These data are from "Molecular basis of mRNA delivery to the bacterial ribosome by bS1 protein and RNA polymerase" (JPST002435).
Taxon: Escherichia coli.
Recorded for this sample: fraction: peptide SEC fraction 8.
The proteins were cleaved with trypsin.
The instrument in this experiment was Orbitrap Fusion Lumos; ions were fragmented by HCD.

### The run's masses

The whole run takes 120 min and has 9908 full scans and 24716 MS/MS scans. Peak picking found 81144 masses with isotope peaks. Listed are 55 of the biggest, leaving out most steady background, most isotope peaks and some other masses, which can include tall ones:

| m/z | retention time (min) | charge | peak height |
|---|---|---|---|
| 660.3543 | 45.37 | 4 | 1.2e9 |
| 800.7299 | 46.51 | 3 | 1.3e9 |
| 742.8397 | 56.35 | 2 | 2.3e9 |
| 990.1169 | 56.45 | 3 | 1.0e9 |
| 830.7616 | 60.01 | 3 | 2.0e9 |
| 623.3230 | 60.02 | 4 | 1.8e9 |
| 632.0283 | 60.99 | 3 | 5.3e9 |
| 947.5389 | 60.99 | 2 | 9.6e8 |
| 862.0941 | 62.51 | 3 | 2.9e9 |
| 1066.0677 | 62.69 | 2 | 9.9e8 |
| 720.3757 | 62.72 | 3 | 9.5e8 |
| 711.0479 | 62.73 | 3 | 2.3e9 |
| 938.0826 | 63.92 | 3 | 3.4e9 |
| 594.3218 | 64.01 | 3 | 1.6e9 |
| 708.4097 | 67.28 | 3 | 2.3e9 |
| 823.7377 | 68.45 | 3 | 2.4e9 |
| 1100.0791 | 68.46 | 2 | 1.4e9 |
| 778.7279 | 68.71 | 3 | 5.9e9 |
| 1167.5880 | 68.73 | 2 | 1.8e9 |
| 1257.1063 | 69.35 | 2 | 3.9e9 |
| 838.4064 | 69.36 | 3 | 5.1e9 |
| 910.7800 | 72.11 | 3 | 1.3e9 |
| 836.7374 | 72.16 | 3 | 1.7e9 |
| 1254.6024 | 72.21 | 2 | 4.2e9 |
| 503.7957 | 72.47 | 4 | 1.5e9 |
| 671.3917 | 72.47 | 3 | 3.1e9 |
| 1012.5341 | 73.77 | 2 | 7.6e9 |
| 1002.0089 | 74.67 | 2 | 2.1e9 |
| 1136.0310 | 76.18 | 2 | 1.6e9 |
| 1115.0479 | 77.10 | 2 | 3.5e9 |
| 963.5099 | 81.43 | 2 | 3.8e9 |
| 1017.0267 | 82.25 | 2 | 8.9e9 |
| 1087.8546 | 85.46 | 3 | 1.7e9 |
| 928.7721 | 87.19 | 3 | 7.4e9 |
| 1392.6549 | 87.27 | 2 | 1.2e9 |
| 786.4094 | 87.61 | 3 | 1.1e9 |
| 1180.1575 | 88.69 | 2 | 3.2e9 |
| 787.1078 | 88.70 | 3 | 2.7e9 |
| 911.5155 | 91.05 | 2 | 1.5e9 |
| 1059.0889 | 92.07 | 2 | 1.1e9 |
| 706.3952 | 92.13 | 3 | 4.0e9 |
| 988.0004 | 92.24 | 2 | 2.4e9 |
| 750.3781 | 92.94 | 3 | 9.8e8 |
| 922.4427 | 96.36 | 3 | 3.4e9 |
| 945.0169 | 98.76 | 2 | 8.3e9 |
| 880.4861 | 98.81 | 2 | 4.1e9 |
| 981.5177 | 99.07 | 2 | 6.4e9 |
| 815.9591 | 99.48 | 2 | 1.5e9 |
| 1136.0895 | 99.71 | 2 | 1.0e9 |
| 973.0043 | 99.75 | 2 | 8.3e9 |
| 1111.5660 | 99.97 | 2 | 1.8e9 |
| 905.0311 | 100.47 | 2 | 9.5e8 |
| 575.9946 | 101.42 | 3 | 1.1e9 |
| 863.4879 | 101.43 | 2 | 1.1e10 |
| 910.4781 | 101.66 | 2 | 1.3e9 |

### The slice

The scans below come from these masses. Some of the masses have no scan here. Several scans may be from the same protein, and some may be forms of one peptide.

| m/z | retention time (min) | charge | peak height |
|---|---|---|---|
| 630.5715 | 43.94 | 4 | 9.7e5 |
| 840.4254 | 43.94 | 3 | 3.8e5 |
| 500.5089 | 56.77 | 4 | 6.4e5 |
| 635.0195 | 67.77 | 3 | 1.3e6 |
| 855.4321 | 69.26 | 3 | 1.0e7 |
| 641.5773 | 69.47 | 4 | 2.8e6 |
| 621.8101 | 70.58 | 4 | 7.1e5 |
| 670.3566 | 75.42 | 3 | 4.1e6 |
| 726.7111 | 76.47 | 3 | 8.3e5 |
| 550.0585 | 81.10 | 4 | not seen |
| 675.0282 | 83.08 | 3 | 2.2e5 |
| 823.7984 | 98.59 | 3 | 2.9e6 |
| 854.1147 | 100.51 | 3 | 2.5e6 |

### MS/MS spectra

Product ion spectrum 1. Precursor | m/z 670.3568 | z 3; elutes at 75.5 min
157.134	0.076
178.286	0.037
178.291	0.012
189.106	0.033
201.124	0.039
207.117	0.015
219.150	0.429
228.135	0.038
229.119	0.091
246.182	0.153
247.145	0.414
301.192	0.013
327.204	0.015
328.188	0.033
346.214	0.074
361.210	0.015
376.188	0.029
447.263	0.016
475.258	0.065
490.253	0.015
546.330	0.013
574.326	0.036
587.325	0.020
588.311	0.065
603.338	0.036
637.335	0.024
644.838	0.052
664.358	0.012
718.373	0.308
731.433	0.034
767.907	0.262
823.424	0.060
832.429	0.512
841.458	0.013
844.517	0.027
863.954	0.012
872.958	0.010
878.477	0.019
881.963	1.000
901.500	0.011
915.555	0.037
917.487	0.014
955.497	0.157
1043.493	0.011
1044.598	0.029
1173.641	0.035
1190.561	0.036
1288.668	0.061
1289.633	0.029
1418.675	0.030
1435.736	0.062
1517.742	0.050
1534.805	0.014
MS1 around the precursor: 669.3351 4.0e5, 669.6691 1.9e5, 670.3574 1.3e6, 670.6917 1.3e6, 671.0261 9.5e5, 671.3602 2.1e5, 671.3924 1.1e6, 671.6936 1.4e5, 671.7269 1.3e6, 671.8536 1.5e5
Fragment annotation:
  246.182 y2
  361.210 y3
  490.253 y4
  603.338 y5
  731.433 y6
  844.517 y7
  915.555 y8
  1044.598 y9
  1173.641 y10
  587.325 y10++
  1288.668 y11
  644.838 y11++
  1435.736 y12
  718.373 y12++
  1534.805 y13
  767.907 y13++
  832.429 y14++
  881.963 y15++
  588.311 y15+++
  955.497 y16++
  637.335 y16+++
  247.145 b2
  346.214 b3
  475.258 b4
  574.326 b5
  823.424 y14-H2O++
  872.958 y15-H2O++
  219.150 a2
  447.263 a4
  546.330 a5
  664.358 precursor-H2O+++
  201.124 int(VE-CO)
  229.119 int(VE)
  328.188 int(VEV)
  376.188 int(FVE)
First choice: VFVEVFDEEALKLEDVK [very high]
From: GMP synthase [glutamine-hydrolyzing] (guaA, P04079)

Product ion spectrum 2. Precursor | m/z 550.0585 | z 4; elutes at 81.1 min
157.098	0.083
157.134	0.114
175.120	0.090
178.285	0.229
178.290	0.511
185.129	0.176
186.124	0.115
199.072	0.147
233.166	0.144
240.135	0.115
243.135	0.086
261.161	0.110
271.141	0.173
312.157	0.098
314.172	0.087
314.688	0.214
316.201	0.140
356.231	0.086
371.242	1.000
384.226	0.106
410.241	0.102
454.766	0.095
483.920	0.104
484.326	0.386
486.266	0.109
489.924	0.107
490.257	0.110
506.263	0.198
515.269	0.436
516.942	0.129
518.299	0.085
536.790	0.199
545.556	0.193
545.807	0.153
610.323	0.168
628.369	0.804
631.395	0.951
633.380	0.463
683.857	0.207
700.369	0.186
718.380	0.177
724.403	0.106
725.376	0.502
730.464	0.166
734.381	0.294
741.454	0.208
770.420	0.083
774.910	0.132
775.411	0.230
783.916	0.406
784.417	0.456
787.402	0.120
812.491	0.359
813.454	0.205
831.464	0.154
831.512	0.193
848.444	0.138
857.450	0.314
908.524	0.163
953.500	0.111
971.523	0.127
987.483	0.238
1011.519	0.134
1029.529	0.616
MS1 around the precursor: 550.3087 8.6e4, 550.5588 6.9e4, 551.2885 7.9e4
Fragment annotation:
  175.120 y1
  371.242 y3
  186.124 y3++
  484.326 y4
  631.395 y5
  316.201 y5++
  730.464 y6
  831.512 y7
  610.323 b11++
  683.857 b12++
  734.381 b13++
  489.924 b13+++
  783.916 b14++
  857.450 b15++
  410.241 b4-H2O
  725.376 b13-H2O++
  774.910 b14-H2O++
  848.444 b15-H2O++
  545.556 precursor-H2O++++
  545.807 precursor-NH3++++
  233.166 int(FL-CO)
  261.161 int(FL)
  506.263 int(YDKV)
  490.257 b13+++ 13C
  775.411 b14-H2O++ 13C
  784.417 b14++ 13C
First choice: KADLYDKVSQAFTVFLPVR [high]
From: GMP synthase [glutamine-hydrolyzing] (guaA, P04079)
Probably co-isolated: GVNLPGVSIALPALAEK [z=3] - b2 157.098, b3 271.141, b4 384.226, y6 628.369, b8 724.403, y7 741.454, y8 812.491, b10 908.524

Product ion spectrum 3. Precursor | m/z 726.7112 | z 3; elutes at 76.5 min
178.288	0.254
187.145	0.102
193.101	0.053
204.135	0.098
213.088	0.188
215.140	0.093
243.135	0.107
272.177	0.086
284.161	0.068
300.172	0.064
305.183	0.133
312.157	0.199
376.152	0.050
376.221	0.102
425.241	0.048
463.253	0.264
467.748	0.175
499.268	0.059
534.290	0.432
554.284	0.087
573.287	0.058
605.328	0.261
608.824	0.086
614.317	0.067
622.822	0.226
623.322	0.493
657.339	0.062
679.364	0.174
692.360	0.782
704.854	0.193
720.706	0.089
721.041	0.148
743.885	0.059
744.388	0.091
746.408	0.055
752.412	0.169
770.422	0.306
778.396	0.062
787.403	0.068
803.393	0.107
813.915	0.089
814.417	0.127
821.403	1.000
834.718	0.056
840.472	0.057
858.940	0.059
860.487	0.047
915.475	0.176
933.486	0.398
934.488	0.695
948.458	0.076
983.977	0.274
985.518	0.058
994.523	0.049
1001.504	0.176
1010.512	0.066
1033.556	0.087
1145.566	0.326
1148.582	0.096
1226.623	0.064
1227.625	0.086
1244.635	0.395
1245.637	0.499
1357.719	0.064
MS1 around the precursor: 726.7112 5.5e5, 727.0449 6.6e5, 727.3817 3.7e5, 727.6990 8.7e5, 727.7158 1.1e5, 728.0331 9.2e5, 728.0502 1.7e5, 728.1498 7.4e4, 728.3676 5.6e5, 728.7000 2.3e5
Fragment annotation:
  204.135 y2
  305.183 y3
  376.221 y4
  463.253 y5
  534.290 y6
  605.328 y7
  692.360 y8
  821.403 y9
  934.488 y10
  467.748 y10++
  1033.556 y11
  1148.582 y12
  1245.637 y13
  623.322 y13++
  704.854 y14++
  300.172 b2
  499.268 b4
  657.339 b6
  770.422 b7
  933.486 b8
  1145.566 b10
  1244.635 b11
  1357.719 b12
  803.393 y9-H2O
  614.317 y13-H2O++
  752.412 b7-H2O
  915.475 b8-H2O
  1226.623 b11-H2O
  272.177 a2
  720.706 precursor-H2O+++
  721.041 precursor-NH3+++
  187.145 int(TI-CO)
  213.088 int(PD)
  215.140 int(TI)
  243.135 int(IE)
  312.157 int(PDV)
  376.152 int(YPD)
  425.241 int(PDVI)
  554.284 int(PDVIE)
  1227.625 b11-H2O 13C
First choice: WLAQGTIYPDVIESAASATGK [very high]
From: GMP synthase [glutamine-hydrolyzing] (guaA, P04079)

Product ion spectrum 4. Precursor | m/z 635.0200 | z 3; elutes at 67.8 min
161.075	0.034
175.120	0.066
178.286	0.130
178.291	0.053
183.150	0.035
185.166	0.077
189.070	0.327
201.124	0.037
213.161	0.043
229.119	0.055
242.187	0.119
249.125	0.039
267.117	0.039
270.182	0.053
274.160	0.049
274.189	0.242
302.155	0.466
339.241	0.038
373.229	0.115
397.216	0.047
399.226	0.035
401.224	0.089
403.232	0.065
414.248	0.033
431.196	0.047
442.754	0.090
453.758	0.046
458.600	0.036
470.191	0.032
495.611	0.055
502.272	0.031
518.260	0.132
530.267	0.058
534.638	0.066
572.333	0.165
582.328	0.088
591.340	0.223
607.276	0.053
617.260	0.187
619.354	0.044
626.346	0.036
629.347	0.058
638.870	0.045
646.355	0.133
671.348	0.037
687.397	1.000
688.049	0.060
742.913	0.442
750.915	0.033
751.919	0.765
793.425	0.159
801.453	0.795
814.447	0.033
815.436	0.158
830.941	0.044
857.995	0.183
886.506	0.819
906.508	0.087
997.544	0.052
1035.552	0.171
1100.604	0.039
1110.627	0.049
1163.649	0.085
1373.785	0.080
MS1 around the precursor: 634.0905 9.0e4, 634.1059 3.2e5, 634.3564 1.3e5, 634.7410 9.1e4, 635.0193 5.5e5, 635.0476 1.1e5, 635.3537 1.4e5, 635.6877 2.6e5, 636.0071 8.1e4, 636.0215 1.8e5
Fragment annotation:
  175.120 y1
  274.189 y2
  403.232 y3
  518.260 y4
  646.355 y5
  793.425 y6
  397.216 y6++
  906.508 y7
  453.758 y7++
  1035.552 y8
  1163.649 y9
  582.328 y9++
  638.870 y10++
  1373.785 y11
  687.397 y11++
  751.919 y12++
  801.453 y13++
  534.638 y13+++
  857.995 y14++
  572.333 y14+++
  886.506 y15++
  591.340 y15+++
  189.070 b2
  302.155 b3
  401.224 b4
  530.267 b5
  997.544 b9
  1110.627 b10
  629.347 b11++
  750.915 b13++
  815.436 b14++
  742.913 y12-H2O++
  161.075 a2
  274.160 a3
  373.229 a4
  502.272 a5
  185.166 int(LV-CO)
  201.124 int(VE-CO)
  213.161 int(LV)
  229.119 int(VE)
  242.187 int(LK)
  270.182 int(GLV)
  339.241 int(PLK)
  399.226 int(GLVE)
First choice: MGLVEPLKELFKDEVR [very high]
From: GMP synthase [glutamine-hydrolyzing] (guaA, P04079)

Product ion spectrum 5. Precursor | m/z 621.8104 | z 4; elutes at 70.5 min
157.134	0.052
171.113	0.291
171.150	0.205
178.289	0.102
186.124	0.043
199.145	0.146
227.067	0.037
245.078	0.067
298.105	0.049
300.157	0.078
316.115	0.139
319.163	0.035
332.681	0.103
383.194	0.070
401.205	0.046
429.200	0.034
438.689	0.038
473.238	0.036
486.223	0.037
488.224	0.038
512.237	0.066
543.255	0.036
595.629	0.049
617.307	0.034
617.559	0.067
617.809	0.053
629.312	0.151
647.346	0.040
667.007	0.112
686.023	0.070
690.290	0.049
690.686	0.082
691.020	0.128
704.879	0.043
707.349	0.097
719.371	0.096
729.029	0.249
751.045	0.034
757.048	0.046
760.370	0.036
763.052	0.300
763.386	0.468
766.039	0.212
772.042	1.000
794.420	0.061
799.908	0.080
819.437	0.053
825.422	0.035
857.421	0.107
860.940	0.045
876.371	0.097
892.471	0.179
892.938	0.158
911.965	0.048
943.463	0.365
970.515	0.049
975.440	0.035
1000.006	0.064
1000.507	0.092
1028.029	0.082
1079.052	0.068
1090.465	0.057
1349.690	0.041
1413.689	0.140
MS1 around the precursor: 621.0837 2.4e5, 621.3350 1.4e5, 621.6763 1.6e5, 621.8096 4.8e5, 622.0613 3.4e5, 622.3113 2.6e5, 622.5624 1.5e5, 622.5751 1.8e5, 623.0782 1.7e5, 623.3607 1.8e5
Fragment annotation:
  319.163 y3
  543.255 y5
  690.290 y6
  876.371 y7
  438.689 y7++
  975.440 y8
  488.224 y8++
  1090.465 y9
  1413.689 y12
  707.349 y12++
  799.908 y14++
  857.421 y15++
  892.938 y16++
  595.629 y16+++
  943.463 y17++
  629.312 y17+++
  1000.006 y18++
  667.007 y18+++
  690.686 y19+++
  729.029 y20+++
  772.042 y21+++
  171.113 b2
  300.157 b3
  486.223 b5
  1349.690 y12-CH4SO
  825.422 y15-CH4SO++
  860.940 y16-CH4SO++
  617.307 precursor-H2O++++
  617.559 precursor-NH3++++
  186.124 int(GK)
  227.067 int(ED-H2O)
  245.078 int(ED)
  298.105 int(EDA-H2O)
  316.115 int(EDA)
  401.205 int(DALT)
  429.200 int(IEDA)
  617.809 precursor-NH3++++ 13C
  691.020 y19+++ 13C
  1000.507 y18++ 13C
First choice: GIEDALTADGKPLLDVWM[Oxidation]SHGDK [very high]
From: GMP synthase [glutamine-hydrolyzing] (guaA, P04079)

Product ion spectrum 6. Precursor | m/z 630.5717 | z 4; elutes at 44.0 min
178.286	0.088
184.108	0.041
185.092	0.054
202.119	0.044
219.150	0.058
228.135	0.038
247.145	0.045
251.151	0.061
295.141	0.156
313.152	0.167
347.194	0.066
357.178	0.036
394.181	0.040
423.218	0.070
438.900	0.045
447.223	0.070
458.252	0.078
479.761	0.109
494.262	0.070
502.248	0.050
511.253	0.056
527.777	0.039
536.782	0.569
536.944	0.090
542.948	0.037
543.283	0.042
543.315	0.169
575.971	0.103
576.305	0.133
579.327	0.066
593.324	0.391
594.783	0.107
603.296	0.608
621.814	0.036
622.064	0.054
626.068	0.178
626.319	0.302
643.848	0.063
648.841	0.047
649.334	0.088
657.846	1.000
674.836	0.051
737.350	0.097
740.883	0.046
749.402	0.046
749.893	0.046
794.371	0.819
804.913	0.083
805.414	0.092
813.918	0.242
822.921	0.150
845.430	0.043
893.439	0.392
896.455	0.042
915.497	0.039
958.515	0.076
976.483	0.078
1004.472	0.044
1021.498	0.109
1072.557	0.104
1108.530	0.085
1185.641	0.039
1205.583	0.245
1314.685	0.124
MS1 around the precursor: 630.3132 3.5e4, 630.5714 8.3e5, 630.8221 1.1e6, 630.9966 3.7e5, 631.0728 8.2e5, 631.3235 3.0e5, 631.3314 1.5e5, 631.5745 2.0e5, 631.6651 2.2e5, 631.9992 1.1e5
Fragment annotation:
  347.194 y3
  494.262 y4
  737.350 y6
  794.371 y7
  893.439 y8
  447.223 y8++
  1021.498 y9
  511.253 y9++
  1108.530 y10
  1205.583 y11
  603.296 y11++
  251.151 b2
  845.430 b8
  423.218 b8++
  958.515 b9
  479.761 b9++
  1072.557 b10
  536.782 b10++
  1185.641 b11
  593.324 b11++
  1314.685 b12
  657.846 b12++
  438.900 b12+++
  749.893 b14++
  813.918 b15++
  542.948 b15+++
  575.971 b16+++
  1004.472 y9-NH3
  502.248 y9-H2O++
  594.783 y11-NH3++
  527.777 b10-H2O++
  648.841 b12-H2O++
  649.334 b12-NH3++
  740.883 b14-H2O++
  804.913 b15-H2O++
  626.068 precursor-H2O++++
  626.319 precursor-NH3++++
  185.092 int(PS)
  228.135 int(LN)
  295.141 int(PSQ-H2O)
  313.152 int(PSQ)
  357.178 int(ELN)
  543.283 b15+++ 13C
  576.305 b16+++ 13C
  805.414 b15-H2O++ 13C
First choice: LHGAHTVELNLEPSQVGNEFAEK [very high]
From: NAD-dependent protein deacylase (cobB, Q8X8E0)

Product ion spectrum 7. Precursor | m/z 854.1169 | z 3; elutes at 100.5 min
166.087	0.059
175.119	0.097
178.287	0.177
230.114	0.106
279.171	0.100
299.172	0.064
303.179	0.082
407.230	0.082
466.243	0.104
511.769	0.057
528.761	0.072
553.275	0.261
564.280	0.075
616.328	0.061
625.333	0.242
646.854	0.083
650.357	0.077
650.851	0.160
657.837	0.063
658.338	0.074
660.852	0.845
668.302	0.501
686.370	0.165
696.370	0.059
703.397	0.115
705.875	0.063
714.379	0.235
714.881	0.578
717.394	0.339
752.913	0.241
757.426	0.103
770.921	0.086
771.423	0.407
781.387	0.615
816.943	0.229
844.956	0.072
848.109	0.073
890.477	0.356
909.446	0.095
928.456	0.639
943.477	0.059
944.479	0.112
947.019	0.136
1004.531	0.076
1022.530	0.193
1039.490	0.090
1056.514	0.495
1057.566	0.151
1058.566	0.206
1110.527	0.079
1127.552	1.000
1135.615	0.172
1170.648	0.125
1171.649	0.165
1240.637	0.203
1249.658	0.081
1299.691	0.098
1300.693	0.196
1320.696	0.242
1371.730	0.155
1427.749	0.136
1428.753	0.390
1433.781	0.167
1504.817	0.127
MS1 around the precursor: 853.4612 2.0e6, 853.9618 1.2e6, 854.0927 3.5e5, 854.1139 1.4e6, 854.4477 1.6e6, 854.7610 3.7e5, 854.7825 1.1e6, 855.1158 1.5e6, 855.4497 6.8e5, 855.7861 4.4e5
Fragment annotation:
  175.119 y1
  303.179 y2
  466.243 y3
  553.275 y4
  668.302 y5
  781.387 y6
  928.456 y7
  1056.514 y8
  528.761 y8++
  1127.552 y9
  564.280 y9++
  1240.637 y10
  230.114 b2
  909.446 b8
  1022.530 b9
  511.769 b9++
  1135.615 b10
  1249.658 b11
  625.333 b11++
  1320.696 b12
  660.852 b12++
  1433.781 b13
  717.394 b13++
  1504.817 b14
  752.913 b14++
  816.943 b15++
  890.477 b16++
  947.019 b17++
  1004.531 b18++
  1039.490 y8-NH3
  1110.527 y9-NH3
  616.328 b11-H2O++
  848.109 precursor-H2O+++
  299.172 int(LNA)
First choice: TQQTLEHALLNAIAQFIDSYQR [very high]
From: N-acetylglucosamine repressor (nagC, P0AF22)

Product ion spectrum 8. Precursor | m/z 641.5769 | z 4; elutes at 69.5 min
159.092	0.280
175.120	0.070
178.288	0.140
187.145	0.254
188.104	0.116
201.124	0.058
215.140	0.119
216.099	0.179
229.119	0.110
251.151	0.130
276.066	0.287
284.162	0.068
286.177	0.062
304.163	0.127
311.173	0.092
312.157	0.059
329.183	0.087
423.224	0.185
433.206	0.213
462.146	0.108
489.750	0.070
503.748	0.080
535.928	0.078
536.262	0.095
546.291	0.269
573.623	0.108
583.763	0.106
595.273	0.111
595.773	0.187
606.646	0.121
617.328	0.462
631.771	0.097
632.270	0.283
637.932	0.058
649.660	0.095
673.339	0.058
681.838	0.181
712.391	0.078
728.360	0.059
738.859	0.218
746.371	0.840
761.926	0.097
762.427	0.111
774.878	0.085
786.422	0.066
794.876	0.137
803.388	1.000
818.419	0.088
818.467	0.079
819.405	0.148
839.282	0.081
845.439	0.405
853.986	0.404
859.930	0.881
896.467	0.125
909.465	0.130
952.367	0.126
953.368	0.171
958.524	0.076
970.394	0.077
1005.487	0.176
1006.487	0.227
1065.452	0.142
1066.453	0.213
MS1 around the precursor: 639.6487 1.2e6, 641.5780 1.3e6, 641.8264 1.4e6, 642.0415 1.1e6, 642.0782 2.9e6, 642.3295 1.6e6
Fragment annotation:
  175.120 y1
  304.163 y2
  433.206 y3
  546.291 y4
  617.328 y5
  746.371 y6
  845.439 y7
  423.224 y7++
  958.524 y8
  251.151 b2
  681.838 b11++
  774.878 b12++
  803.388 b13++
  535.928 b13+++
  859.930 b14++
  573.623 b14+++
  909.465 b15++
  606.646 b15+++
  649.660 b16+++
  673.339 b17+++
  728.360 y6-H2O
  794.876 b13-NH3++
  201.124 int(VE-CO)
  229.119 int(VE)
  159.092 Imm-W
  536.262 b13+++ 13C
First choice: IHYMPHIQVENWGLVEALEER [very high]
From: N-acetylglucosamine repressor (nagC, P0AF22)

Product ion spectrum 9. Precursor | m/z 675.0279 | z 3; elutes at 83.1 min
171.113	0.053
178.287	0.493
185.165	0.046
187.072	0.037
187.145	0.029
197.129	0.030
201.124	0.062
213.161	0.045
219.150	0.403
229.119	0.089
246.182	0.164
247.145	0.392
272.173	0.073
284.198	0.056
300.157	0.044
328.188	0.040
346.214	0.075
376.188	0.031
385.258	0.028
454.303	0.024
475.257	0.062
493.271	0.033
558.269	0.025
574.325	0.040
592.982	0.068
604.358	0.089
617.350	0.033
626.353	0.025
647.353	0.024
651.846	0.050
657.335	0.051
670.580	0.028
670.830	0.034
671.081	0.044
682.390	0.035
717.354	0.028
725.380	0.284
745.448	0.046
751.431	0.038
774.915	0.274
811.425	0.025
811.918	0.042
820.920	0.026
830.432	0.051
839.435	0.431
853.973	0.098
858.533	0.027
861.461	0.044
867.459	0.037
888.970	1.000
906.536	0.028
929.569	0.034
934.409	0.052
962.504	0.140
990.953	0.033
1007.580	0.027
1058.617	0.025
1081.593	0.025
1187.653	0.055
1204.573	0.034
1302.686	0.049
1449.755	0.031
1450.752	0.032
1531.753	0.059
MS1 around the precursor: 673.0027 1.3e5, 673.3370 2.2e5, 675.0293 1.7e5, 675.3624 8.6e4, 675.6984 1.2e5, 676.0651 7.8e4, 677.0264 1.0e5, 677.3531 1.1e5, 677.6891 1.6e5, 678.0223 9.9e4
Relative to scan 1, this peptide measures about 14.01 Da heavier. The peaks in common include scan 1's b2, b3, b4, b5 and y2. Moved by the same mass: scan 1's y5 to 617.350, y6 to 745.448, y7 to 858.533, y8 to 929.569, y9 to 1058.617.
Fragment annotation:
  246.182 y2
  617.350 y5
  745.448 y6
  858.533 y7
  929.569 y8
  1058.617 y9
  1187.653 y10
  1302.686 y11
  651.846 y11++
  1449.755 y12
  725.380 y12++
  774.915 y13++
  839.435 y14++
  888.970 y15++
  592.982 y15+++
  962.504 y16++
  247.145 b2
  346.214 b3
  475.257 b4
  574.325 b5
  830.432 y14-H2O++
  219.150 a2
  201.124 int(VE-CO)
  229.119 int(VE)
  328.188 int(VEV)
  376.188 int(FVE)
  1450.752 y12 13C
First choice: VFVEVFDEEALKLE[Methyl]DVK [low]; alternatively VFVEVFDEEALKLED[Methyl]VK [very low]
From: GMP synthase [glutamine-hydrolyzing] (guaA, P04079)

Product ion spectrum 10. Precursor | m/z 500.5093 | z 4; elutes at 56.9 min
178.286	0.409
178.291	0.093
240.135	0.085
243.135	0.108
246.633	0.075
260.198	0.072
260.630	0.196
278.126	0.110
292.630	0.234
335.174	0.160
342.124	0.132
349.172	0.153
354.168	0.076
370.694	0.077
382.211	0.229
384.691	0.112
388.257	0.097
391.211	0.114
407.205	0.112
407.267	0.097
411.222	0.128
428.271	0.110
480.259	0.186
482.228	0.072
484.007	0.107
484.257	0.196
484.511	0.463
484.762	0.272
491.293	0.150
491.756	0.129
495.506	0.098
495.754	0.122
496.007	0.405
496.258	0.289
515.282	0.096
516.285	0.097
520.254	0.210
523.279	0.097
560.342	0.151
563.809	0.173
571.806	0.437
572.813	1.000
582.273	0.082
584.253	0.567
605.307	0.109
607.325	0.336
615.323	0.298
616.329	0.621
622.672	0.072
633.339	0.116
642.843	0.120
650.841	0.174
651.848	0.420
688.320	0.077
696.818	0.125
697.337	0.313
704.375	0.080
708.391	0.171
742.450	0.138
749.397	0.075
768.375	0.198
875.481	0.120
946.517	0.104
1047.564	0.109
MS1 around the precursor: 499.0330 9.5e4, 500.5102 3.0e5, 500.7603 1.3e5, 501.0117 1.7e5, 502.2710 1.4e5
Fragment annotation: none made
First choice: no peptide assigned

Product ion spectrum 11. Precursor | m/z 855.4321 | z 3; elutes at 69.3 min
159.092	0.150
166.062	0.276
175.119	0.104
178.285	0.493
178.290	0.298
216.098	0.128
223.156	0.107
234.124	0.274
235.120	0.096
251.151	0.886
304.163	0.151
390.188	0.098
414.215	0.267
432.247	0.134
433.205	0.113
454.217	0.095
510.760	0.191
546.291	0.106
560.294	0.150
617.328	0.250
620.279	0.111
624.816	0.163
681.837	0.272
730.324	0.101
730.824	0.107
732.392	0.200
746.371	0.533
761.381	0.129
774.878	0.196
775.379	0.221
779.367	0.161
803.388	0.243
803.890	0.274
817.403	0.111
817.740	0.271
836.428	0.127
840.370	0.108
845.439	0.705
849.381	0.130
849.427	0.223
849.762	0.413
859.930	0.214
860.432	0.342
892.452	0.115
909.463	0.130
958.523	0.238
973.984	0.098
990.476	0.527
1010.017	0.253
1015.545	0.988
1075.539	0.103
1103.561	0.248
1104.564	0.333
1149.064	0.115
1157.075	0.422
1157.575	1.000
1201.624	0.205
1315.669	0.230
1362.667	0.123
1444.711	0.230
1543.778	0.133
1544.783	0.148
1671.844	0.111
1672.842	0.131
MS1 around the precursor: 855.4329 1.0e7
Fragment annotation:
  175.119 y1
  304.163 y2
  433.205 y3
  546.291 y4
  617.328 y5
  746.371 y6
  845.439 y7
  958.523 y8
  1015.545 y9
  1201.624 y10
  1315.669 y11
  1444.711 y12
  1543.778 y13
  1671.844 y14
  836.428 y14++
  1010.017 y17++
  1075.539 y18++
  1157.075 y19++
  817.403 y20+++
  251.151 b2
  414.215 b3
  779.367 b6
  390.188 b6++
  892.452 b7
  510.760 b8++
  560.294 b9++
  624.816 b10++
  1362.667 b11
  681.837 b11++
  774.878 b12++
  803.388 b13++
  859.930 b14++
  909.463 b15++
  973.984 b16++
  223.156 a2
  849.427 precursor-NH3+++
  235.120 int(PH)
  159.092 Imm-W
  775.379 b12++ 13C
  803.890 b13++ 13C
  817.740 y20+++ 13C
  849.762 precursor-NH3+++ 13C
  860.432 b14++ 13C
  1157.575 y19++ 13C
  1544.783 y13 13C
  1672.842 y14 13C
First choice: IHYMPHIQVENWGLVEALEER at M+1 [very high]
From: N-acetylglucosamine repressor (nagC, P0AF22)

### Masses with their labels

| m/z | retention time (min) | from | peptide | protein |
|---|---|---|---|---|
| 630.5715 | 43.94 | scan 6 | LHGAHTVELNLEPSQVGNEFAEK | cobB |
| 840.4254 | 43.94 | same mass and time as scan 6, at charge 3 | LHGAHTVELNLEPSQVGNEFAEK | cobB |
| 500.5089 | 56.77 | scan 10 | not assigned | - |
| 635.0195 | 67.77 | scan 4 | MGLVEPLKELFKDEVR | guaA |
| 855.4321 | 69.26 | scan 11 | IHYMPHIQVENWGLVEALEER at M+1 | nagC |
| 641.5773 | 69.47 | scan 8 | IHYMPHIQVENWGLVEALEER | nagC |
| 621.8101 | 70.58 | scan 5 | GIEDALTADGKPLLDVWM[Oxidation]SHGDK | guaA |
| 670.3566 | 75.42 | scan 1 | VFVEVFDEEALKLEDVK | guaA |
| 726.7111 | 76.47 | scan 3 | WLAQGTIYPDVIESAASATGK | guaA |
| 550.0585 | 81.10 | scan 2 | KADLYDKVSQAFTVFLPVR | guaA |
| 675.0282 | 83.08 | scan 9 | VFVEVFDEEALKLE[Methyl]DVK (site uncertain) | guaA |
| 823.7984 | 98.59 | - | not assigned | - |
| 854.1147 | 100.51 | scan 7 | TQQTLEHALLNAIAQFIDSYQR | nagC |

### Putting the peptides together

- Scans 1, 2, 3, 4, 5 and 9: 5 peptides of GMP synthase [glutamine-hydrolyzing] (guaA, P04079). These scans cover residues 124-146, 314-351, 370-385 and 437-455 of its 525 residues.
- Scans 7, 8 and 11: 2 peptides of N-acetylglucosamine repressor (nagC, P0AF22). These scans cover residues 121-142 and 165-185 of its 406 residues.